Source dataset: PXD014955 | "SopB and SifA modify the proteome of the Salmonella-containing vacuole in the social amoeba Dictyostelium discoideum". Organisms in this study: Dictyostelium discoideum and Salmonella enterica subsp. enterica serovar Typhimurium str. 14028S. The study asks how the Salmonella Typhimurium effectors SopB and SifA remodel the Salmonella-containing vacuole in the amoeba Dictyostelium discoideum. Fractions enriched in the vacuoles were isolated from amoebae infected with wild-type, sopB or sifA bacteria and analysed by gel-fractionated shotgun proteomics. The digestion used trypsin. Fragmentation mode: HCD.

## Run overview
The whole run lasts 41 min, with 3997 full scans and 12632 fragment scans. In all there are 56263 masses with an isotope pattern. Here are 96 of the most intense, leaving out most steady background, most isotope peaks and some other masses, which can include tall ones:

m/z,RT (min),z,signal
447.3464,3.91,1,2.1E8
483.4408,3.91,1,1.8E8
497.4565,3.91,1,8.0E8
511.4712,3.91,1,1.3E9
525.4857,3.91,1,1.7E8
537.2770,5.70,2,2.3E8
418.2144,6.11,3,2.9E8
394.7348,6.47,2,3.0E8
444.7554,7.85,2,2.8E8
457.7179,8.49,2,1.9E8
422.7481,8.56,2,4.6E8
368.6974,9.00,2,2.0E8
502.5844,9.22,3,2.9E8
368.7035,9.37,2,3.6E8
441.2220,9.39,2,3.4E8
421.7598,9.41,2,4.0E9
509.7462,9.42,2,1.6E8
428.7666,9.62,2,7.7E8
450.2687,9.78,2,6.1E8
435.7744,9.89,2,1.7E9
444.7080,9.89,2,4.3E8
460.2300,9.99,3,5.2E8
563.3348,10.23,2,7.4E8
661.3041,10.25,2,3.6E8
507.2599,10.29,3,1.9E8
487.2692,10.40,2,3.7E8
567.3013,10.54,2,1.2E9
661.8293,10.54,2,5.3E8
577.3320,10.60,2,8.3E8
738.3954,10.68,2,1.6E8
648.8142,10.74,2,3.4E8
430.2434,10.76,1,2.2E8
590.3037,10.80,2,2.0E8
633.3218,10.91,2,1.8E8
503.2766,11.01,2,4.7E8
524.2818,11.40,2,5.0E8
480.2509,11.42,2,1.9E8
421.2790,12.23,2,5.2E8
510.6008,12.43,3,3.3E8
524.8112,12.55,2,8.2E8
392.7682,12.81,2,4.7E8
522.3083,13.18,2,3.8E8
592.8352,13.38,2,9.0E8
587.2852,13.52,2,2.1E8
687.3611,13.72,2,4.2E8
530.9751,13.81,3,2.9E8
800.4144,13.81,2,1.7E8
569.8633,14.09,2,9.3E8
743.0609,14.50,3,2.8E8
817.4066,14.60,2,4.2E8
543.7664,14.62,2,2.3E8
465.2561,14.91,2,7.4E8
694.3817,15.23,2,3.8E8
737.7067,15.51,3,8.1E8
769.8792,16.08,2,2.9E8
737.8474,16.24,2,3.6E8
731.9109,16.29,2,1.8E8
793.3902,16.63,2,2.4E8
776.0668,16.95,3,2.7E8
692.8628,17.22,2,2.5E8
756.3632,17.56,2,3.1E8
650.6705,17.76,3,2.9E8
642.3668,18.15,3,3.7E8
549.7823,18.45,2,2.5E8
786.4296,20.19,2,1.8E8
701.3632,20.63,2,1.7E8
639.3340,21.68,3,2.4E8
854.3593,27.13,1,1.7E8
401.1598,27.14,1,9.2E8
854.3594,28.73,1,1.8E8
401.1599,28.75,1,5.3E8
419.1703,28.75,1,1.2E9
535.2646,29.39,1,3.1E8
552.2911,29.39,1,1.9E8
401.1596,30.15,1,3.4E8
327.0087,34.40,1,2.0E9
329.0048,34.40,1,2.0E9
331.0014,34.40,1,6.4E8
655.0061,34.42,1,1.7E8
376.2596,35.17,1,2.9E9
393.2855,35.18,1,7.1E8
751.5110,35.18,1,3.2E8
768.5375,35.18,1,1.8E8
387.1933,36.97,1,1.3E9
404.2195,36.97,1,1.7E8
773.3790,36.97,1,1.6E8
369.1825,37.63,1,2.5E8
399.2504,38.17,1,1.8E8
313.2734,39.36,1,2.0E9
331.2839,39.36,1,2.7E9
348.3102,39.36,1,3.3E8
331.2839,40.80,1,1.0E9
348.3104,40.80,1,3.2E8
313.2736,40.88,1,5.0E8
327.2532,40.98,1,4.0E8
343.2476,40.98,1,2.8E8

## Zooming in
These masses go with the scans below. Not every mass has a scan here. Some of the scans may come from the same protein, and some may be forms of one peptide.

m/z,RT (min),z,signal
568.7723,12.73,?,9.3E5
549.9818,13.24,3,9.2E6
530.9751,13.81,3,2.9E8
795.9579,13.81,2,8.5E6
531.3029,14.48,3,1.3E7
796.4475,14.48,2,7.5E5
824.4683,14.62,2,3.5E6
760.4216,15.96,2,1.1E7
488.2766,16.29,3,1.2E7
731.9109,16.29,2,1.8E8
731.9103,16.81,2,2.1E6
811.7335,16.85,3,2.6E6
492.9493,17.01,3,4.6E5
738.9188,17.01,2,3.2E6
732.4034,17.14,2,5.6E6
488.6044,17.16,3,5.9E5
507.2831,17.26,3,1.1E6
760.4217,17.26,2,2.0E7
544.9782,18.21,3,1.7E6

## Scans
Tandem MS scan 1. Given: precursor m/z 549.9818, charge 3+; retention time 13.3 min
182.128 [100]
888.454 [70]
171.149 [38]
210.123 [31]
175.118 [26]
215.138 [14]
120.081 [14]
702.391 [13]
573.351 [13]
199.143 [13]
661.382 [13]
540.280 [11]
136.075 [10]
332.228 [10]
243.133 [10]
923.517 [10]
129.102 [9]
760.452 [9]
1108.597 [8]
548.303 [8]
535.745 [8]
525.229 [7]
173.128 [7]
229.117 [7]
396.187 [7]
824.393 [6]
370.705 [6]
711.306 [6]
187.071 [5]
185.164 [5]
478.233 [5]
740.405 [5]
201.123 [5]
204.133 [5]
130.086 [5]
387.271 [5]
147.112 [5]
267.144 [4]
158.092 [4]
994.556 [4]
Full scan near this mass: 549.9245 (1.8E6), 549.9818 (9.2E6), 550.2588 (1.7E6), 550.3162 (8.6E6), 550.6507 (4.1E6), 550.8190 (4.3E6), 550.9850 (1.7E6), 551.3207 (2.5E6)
Peak annotations: y1-H2O (129.102); y1-NH3 (130.086); Imm-Y (136.075); y1 (147.112); a2 (171.149); b2 (199.143); y2 (332.228); y4 (548.303); y5 (661.382); y6 (760.452); y7 (923.517); y8 (994.556); y9 (1108.597)
Best candidate: VVEIVNAYVLTDK[Carbamidomethyl]K
Match confidence: more likely than not, 70%
Next best: VVEIVNAYVLTD[Carbamidomethyl]KK, less likely, 5%; another sequence or form, less likely, 25%
Source protein: Major vault protein alpha (mvpA, P34118), if the peptide is right

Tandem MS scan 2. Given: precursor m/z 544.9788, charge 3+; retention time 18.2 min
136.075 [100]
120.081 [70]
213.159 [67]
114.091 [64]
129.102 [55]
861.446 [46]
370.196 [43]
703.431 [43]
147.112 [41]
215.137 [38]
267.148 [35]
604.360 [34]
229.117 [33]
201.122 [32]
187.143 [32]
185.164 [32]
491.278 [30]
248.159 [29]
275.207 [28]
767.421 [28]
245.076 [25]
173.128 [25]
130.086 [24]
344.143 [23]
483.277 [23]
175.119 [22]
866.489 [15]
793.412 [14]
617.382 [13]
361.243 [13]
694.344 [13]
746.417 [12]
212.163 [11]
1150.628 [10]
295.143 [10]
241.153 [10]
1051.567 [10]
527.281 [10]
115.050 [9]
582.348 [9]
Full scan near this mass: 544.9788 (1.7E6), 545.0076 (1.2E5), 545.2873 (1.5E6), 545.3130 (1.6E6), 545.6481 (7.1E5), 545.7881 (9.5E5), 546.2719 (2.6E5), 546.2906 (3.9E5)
Peak annotations: a1 (114.091); y1-H2O (129.102); y1-NH3 (130.086); Imm-Y (136.075); y1 (147.112); int LT-CO (187.143); int VE-CO (201.122); a2 (213.159); int LT (215.137); int VE (229.117); b2 (241.153); y2 (275.207); b3 (370.196); b4 (483.277); y4 (491.278); b5 (582.348); y5 (604.360); y6 (703.431); y13²⁺ (746.417); b7 (767.421); y7 (866.489); y9 (1051.567); y10 (1150.628)
Best candidate: [Acetyl]-VVEIVNAYVLTDKK
Match confidence: highly likely, 90%
Source protein: Major vault protein alpha (mvpA, P34118)

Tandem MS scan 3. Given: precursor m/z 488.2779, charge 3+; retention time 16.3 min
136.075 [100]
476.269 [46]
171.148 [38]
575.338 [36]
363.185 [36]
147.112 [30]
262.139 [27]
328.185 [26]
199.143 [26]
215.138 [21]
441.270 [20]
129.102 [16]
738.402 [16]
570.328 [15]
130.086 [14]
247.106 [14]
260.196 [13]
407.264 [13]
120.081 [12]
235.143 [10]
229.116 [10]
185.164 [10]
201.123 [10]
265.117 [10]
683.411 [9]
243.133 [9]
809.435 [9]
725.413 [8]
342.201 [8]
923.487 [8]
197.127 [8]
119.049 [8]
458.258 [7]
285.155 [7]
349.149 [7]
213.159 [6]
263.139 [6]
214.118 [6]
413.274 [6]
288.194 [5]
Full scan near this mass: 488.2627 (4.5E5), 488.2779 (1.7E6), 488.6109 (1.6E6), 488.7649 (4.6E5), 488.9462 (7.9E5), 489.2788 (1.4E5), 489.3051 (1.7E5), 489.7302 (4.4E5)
Peak annotations: y1-H2O (129.102); y1-NH3 (130.086); Imm-Y (136.075); y1 (147.112); a2 (171.148); int IV-CO (185.164); int LT-H2O (197.127); b2 (199.143); int VE-CO (201.123); int IV (213.159); int VN (214.118); int LT (215.138); int VE (229.116); int YV-CO (235.143); int EI (243.133); y2 (262.139); int YV (263.139); int VNA (285.155); b3 (328.185); int VEI (342.201); int NAY (349.149); y3 (363.185); a4 (413.274); b4 (441.270); y4-H2O (458.258); y4 (476.269); y5 (575.338); b7 (725.413); y6 (738.402); y7 (809.435); y8 (923.487)
Best candidate: VVEIVNAYVLTDK
Match confidence: almost certain, 99%
Source protein: Major vault protein alpha (mvpA, P34118)

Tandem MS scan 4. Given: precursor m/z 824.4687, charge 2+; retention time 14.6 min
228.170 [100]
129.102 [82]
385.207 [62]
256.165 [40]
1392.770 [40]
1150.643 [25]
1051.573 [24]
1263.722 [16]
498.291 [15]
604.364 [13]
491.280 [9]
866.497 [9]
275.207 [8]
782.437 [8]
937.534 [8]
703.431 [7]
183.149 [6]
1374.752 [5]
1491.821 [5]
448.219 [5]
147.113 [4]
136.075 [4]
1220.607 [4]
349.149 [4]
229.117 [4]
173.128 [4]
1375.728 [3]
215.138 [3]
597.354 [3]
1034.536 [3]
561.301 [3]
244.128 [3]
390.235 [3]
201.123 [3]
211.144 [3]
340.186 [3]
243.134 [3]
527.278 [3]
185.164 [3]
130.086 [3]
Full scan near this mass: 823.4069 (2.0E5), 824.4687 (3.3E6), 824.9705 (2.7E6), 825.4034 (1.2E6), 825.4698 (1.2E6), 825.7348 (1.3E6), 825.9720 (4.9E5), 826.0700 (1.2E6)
Against scan 2, the neutral mass is about 15.01 Da heavier. Recurring here: that scan's y1, y2, y4, y5, y6, y7, y9 and y10. Moved by the same mass: scan 2's b2 to 256.165, b3 to 385.207, b4 to 498.291, b5 to 597.354, b7 to 782.437.
Peak annotations: a1 (129.102); y1-NH3 (130.086); Imm-Y (136.075); y1 (147.113); int VE-CO (201.123); int LT (215.138); a2 (228.170); int VE (229.117); int EI (243.134); int DK (244.128); b2 (256.165); y2 (275.207); int NAY (349.149); b3 (385.207); y3 (390.235); int VNAY (448.219); y4 (491.280); b4 (498.291); b5 (597.354); y5 (604.364); y6 (703.431); b7 (782.437); y7 (866.497); y8 (937.534); y9 (1051.573); y10 (1150.643); y11 (1263.722); y12-H2O (1374.752); y12 (1392.770)
Best candidate: [Carbamidomethyl]-VVEIVNAYVLTDKK
Match confidence: more likely than not, 65%
Next best: another sequence or form, less likely, 35%
Source protein: Major vault protein alpha (mvpA, P34118), if the peptide is right

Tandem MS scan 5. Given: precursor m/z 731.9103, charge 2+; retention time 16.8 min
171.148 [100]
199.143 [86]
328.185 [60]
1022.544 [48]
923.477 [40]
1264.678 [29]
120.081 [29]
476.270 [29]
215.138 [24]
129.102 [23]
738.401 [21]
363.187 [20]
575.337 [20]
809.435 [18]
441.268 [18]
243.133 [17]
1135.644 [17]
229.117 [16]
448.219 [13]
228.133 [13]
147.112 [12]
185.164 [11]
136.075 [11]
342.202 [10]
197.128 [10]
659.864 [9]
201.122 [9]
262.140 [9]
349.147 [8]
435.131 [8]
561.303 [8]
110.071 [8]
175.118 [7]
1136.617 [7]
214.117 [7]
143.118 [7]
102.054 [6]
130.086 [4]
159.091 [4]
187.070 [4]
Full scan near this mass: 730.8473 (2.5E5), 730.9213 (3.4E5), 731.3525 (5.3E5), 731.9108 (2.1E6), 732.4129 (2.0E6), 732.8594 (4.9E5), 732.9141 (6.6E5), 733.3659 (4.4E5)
Same neutral mass as scan 3, at another charge. Recurring here: that scan's y1, y2, y3, y4, y5, y6, y7 and y8.
Peak annotations: Imm-E (102.054); y1-H2O (129.102); y1-NH3 (130.086); Imm-Y (136.075); y1 (147.112); a2 (171.148); int LT-H2O (197.128); b2 (199.143); int VE-CO (201.122); int VN (214.117); int LT (215.138); int VE (229.117); int EI (243.133); y2 (262.140); b3 (328.185); int VEI (342.202); int NAY (349.147); y3 (363.187); b4 (441.268); int VNAY (448.219); y4 (476.270); y5 (575.337); y6 (738.401); y7 (809.435); y8 (923.477); y9 (1022.544); y10 (1135.644); y11 (1264.678)
Best candidate: VVEIVNAYVLTDK
Match confidence: almost certain, 99%
Source protein: Major vault protein alpha (mvpA, P34118)

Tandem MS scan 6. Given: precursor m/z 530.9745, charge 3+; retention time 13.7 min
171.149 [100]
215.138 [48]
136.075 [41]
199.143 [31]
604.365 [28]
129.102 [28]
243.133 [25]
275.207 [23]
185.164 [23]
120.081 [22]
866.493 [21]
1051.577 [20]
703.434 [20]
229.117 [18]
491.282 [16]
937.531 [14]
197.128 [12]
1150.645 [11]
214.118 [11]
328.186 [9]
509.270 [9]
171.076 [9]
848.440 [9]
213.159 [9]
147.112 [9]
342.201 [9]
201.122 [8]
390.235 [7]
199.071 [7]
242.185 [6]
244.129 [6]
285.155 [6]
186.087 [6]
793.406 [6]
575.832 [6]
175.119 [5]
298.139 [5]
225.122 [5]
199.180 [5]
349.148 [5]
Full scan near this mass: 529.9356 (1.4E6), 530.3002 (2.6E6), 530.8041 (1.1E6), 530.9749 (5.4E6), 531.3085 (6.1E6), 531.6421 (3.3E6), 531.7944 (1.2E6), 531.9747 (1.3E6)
Relative to scan 2, the neutral mass is about 42.01 Da lighter. Recurring here: that scan's y1, y2, y4, y5, y6, y7, y9 and y10. Shifted by that mass: that scan's b2 to 199.143, b3 to 328.186.
Peak annotations: y1-H2O (129.102); Imm-Y (136.075); y1 (147.112); a2 (171.149); int IV-CO (185.164); int NA (186.087); int LT-H2O (197.128); b2 (199.143); int VE-CO (201.122); int IV (213.159); int VN (214.118); int LT (215.138); int EI-H2O (225.122); int VE (229.117); int EI (243.133); int DK (244.129); y2 (275.207); int VNA (285.155); b3 (328.186); int VEI (342.201); int NAY (349.148); y3 (390.235); y4 (491.282); y10²⁺ (575.832); y5 (604.365); y6 (703.434); y7 (866.493); y8 (937.531); y9 (1051.577); y10 (1150.645)
Best candidate: VVEIVNAYVLTDKK
Match confidence: almost certain, 99%
Source protein: Major vault protein alpha (mvpA, P34118)

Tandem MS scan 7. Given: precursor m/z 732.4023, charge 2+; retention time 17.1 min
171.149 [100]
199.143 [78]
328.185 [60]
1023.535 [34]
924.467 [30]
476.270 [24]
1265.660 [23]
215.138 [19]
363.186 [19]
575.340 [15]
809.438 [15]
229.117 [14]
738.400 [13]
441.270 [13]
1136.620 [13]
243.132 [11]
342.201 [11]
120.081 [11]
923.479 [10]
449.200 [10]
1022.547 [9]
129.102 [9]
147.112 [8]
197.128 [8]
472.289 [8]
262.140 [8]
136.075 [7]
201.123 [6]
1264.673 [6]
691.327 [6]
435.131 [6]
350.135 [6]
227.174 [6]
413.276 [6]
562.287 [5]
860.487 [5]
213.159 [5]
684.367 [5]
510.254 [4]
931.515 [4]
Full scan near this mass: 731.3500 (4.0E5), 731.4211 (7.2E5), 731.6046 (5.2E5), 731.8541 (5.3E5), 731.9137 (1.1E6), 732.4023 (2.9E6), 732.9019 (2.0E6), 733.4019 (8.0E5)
Relative to scan 3, this peptide measures about 0.98 Da heavier. Shared peaks include that scan's b4, y1, y2, y3, y4, y5, y6 and y7. Moved by the same mass: that scan's y8 to 924.467.
Peak annotations: y1-H2O (129.102); Imm-Y (136.075); y1 (147.112); a2 (171.149); int LT-H2O (197.128); b2 (199.143); int VE-CO (201.123); int IV (213.159); int LT (215.138); int VE (229.117); int EI (243.132); y2 (262.140); b3 (328.185); int VEI (342.201); int N[Deamidated]AY (350.135); y3 (363.186); a4 (413.276); b4 (441.270); int VN[Deamidated]AY (449.200); y4 (476.270); y5 (575.340); y6 (738.400); y7 (809.438); y8 (924.467); y9 (1023.535); y10 (1136.620); y11 (1265.660)
Best candidate: VVEIVN[Deamidated]AYVLTDK
Match confidence: almost certain, 98%
Source protein: Major vault protein alpha (mvpA, P34118)

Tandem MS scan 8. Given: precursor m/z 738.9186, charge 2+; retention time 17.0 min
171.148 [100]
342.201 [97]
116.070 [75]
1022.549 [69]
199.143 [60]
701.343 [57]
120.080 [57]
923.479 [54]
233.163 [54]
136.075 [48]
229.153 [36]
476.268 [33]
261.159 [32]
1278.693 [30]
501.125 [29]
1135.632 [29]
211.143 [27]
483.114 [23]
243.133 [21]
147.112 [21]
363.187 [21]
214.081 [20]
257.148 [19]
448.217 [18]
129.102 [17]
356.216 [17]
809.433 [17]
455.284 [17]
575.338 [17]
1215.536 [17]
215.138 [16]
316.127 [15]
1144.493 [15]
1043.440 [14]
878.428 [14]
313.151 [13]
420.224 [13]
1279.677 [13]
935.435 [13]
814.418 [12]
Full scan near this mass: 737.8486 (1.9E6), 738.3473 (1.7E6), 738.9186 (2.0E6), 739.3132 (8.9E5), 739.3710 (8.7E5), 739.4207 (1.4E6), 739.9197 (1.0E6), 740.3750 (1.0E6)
Compared with scan 3, this peptide measures about 14.01 Da heavier. The peaks in common include that scan's b2, y1, y3, y4, y5, y7 and y8. Moved by the same mass: that scan's b3 to 342.201, b4 to 455.284.
Peak annotations: y1-H2O (129.102); Imm-Y (136.075); y1 (147.112); a2 (171.148); b2 (199.143); int LT (215.138); int E[Methyl]I-CO (229.153); int VE[Methyl] (243.133); int E[Methyl]I (257.148); b3 (342.201); int VE[Methyl]I (356.216); y3 (363.187); int VNAY (448.217); b4 (455.284); y4 (476.268); y5 (575.338); y7 (809.433); y8 (923.479); y9 (1022.549); y10 (1135.632); y11 (1278.693)
Best candidate: VVE[Methyl]IVNAYVLTDK
Match confidence: highly likely, 90%
Source protein: Major vault protein alpha (mvpA, P34118)

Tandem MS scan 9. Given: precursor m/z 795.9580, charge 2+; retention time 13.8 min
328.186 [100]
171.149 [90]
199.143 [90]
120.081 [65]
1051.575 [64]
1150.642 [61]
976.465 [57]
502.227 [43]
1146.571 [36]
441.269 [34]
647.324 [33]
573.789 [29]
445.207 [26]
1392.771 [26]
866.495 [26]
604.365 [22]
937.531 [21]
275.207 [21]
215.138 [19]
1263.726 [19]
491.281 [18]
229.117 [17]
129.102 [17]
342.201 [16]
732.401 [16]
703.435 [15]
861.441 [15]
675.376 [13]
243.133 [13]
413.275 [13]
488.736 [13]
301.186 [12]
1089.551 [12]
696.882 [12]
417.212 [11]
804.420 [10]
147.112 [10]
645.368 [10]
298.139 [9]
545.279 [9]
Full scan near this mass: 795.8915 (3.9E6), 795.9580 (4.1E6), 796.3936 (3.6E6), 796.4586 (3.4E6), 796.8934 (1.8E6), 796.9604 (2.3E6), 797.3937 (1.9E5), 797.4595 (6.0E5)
Same neutral mass as scan 6, at another charge and at about the same time. Shared peaks include that scan's y2, y4, y5, y6, y7, y8, y9 and y10.
Peak annotations: y1-H2O (129.102); y1 (147.112); a2 (171.149); b2 (199.143); int LT (215.138); int VE (229.117); int EI (243.133); y2 (275.207); b3 (328.186); int VEI (342.201); a4 (413.275); b4 (441.269); y4 (491.281); y5 (604.365); y12²⁺ (696.882); y6 (703.435); y7 (866.495); y8 (937.531); y9 (1051.575); y10 (1150.642); y11 (1263.726); y12 (1392.771)
Best candidate: VVEIVNAYVLTDKK
Match confidence: almost certain, 99%
Source protein: Major vault protein alpha (mvpA, P34118)

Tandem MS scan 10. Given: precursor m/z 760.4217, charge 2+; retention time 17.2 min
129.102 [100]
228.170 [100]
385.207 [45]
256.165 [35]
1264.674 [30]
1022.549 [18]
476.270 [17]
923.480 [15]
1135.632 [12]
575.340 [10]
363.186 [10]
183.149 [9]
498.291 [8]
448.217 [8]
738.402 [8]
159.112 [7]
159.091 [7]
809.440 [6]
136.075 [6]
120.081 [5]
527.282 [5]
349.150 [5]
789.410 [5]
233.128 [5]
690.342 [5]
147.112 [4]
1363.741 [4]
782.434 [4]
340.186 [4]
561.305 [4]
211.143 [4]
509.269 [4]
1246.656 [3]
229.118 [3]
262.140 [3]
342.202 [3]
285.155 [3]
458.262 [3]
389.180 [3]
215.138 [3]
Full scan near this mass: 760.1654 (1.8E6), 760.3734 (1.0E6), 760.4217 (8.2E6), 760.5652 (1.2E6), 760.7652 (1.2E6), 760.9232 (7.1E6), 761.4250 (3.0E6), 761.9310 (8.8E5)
Compared with scan 3, this peptide measures about 57.02 Da heavier. Recurring here: scan 3's y1, y2, y3, y4, y5, y6, y7 and y8. Moved by the same mass: that scan's b2 to 256.165, b3 to 385.207, b4 to 498.291, b7 to 782.434.
Peak annotations: a1 (129.102); Imm-Y (136.075); y1 (147.112); int LT (215.138); a2 (228.170); int VE (229.118); b2 (256.165); y2 (262.140); int VNA (285.155); int VEI (342.202); int NAY (349.150); y3 (363.186); b3 (385.207); int VNAY (448.217); y4-H2O (458.262); y4 (476.270); b4 (498.291); y5 (575.340); y6 (738.402); b7 (782.434); y7 (809.440); y8 (923.480); y9 (1022.549); y10 (1135.632); y11-H2O (1246.656); y11 (1264.674); y12 (1363.741)
Best candidate: [Carbamidomethyl]-VVEIVNAYVLTDK
Match confidence: highly likely, 85%
Next best: another sequence or form, less likely, 15%
Source protein: Major vault protein alpha (mvpA, P34118)

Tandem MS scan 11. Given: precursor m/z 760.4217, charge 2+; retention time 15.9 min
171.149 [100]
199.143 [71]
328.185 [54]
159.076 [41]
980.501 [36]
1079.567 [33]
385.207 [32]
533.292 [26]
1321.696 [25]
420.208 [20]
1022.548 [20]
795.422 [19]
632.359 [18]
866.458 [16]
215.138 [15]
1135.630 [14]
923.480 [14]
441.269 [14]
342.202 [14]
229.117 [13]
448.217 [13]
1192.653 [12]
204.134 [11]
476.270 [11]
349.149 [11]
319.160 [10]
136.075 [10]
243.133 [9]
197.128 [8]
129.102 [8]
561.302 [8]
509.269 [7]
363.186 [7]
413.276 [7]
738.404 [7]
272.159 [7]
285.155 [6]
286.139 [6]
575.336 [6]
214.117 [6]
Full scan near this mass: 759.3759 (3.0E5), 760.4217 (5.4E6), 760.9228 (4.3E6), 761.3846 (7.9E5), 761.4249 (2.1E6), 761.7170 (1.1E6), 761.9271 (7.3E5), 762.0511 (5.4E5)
Against scan 3, this peptide measures about 57.02 Da heavier. Shared peaks include that scan's b2, b3 and b4. Shifted by that mass: scan 3's y2 to 319.160, y3 to 420.208, y4 to 533.292, y5 to 632.359, y6 to 795.422.
Peak annotations: y1-H2O (129.102); Imm-Y (136.075); a2 (171.149); int LT-H2O (197.128); b2 (199.143); int VN (214.117); int LT (215.138); int VE (229.117); int EI (243.133); int VNA (285.155); y2 (319.160); b3 (328.185); int VEI (342.202); int NAY (349.149); a4 (413.276); y3 (420.208); b4 (441.269); int VNAY (448.217); y4 (533.292); y5 (632.359); y6 (795.422); y7 (866.458); y8 (980.501); y9 (1079.567); y10 (1192.653); y11 (1321.696)
Best candidate: VVEIVNAYVLTD[Carbamidomethyl]K
Match confidence: more likely than not, 70%
Next best: VVEIVNAYVLTDK[Carbamidomethyl], less likely, 5%; another sequence or form, less likely, 25%
Source protein: Major vault protein alpha (mvpA, P34118), if the peptide is right

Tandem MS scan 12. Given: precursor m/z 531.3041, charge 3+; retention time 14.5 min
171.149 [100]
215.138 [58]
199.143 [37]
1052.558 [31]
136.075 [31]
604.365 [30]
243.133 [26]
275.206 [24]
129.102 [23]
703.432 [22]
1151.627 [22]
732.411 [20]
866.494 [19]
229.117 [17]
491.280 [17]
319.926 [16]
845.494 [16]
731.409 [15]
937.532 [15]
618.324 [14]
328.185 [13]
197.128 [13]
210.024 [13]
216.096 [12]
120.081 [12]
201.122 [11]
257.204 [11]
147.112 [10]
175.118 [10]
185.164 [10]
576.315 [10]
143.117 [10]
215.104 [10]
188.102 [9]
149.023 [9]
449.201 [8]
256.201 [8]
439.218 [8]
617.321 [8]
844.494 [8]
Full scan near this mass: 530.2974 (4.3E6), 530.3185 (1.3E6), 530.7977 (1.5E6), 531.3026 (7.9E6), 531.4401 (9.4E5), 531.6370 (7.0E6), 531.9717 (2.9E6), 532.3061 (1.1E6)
Against scan 6, this peptide measures about 0.99 Da heavier. Recurring here: scan 6's b3, y1, y2, y4, y5, y6, y7 and y8. Shifted by that mass, divided by the ion's charge: scan 6's y9 to 1052.558, y10 to 1151.627, y10²⁺ to 576.315.
Peak annotations: y1-H2O (129.102); Imm-Y (136.075); y1 (147.112); a2 (171.149); int LT-H2O (197.128); b2 (199.143); int VE-CO (201.122); int LT (215.138); int VE (229.117); int EI (243.133); y2 (275.206); b3 (328.185); int VN[Deamidated]AY (449.201); y4 (491.280); y10²⁺ (576.315); y5 (604.365); y6 (703.432); y7 (866.494); y8 (937.532); y9 (1052.558); y10 (1151.627)
Best candidate: VVEIVN[Deamidated]AYVLTDKK
Match confidence: almost certain, 99%
Source protein: Major vault protein alpha (mvpA, P34118)

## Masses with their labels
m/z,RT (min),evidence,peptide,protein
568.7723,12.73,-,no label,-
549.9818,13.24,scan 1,VVEIVNAYVLTDK[Carbamidomethyl]K (uncertain),"mvpA, if the peptide is right"
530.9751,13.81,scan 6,VVEIVNAYVLTDKK,mvpA
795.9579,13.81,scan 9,VVEIVNAYVLTDKK,mvpA
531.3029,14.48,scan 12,VVEIVN[Deamidated]AYVLTDKK,mvpA
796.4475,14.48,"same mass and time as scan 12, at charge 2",VVEIVN[Deamidated]AYVLTDKK,mvpA
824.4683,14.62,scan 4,[Carbamidomethyl]-VVEIVNAYVLTDKK (uncertain),"mvpA, if the peptide is right"
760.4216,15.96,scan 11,VVEIVNAYVLTD[Carbamidomethyl]K (uncertain),"mvpA, if the peptide is right"
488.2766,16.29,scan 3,VVEIVNAYVLTDK,mvpA
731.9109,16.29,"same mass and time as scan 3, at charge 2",VVEIVNAYVLTDK,mvpA
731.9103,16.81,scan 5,VVEIVNAYVLTDK,mvpA
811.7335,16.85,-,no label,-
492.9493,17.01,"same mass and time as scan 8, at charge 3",VVE[Methyl]IVNAYVLTDK,mvpA
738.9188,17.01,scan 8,VVE[Methyl]IVNAYVLTDK,mvpA
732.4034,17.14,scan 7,VVEIVN[Deamidated]AYVLTDK,mvpA
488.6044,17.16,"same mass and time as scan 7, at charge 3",VVEIVN[Deamidated]AYVLTDK,mvpA
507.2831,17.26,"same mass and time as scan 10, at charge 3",[Carbamidomethyl]-VVEIVNAYVLTDK,mvpA
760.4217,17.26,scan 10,[Carbamidomethyl]-VVEIVNAYVLTDK,mvpA
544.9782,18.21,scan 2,[Acetyl]-VVEIVNAYVLTDKK,mvpA

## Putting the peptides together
- Scans 2, 3, 5, 6, 7, 8, 9, 10 and 12: 2 peptides of Major vault protein alpha (mvpA, P34118). These scans cover residues 211-224 of its 843 residues. Scans 1, 4 and 11 may belong here too.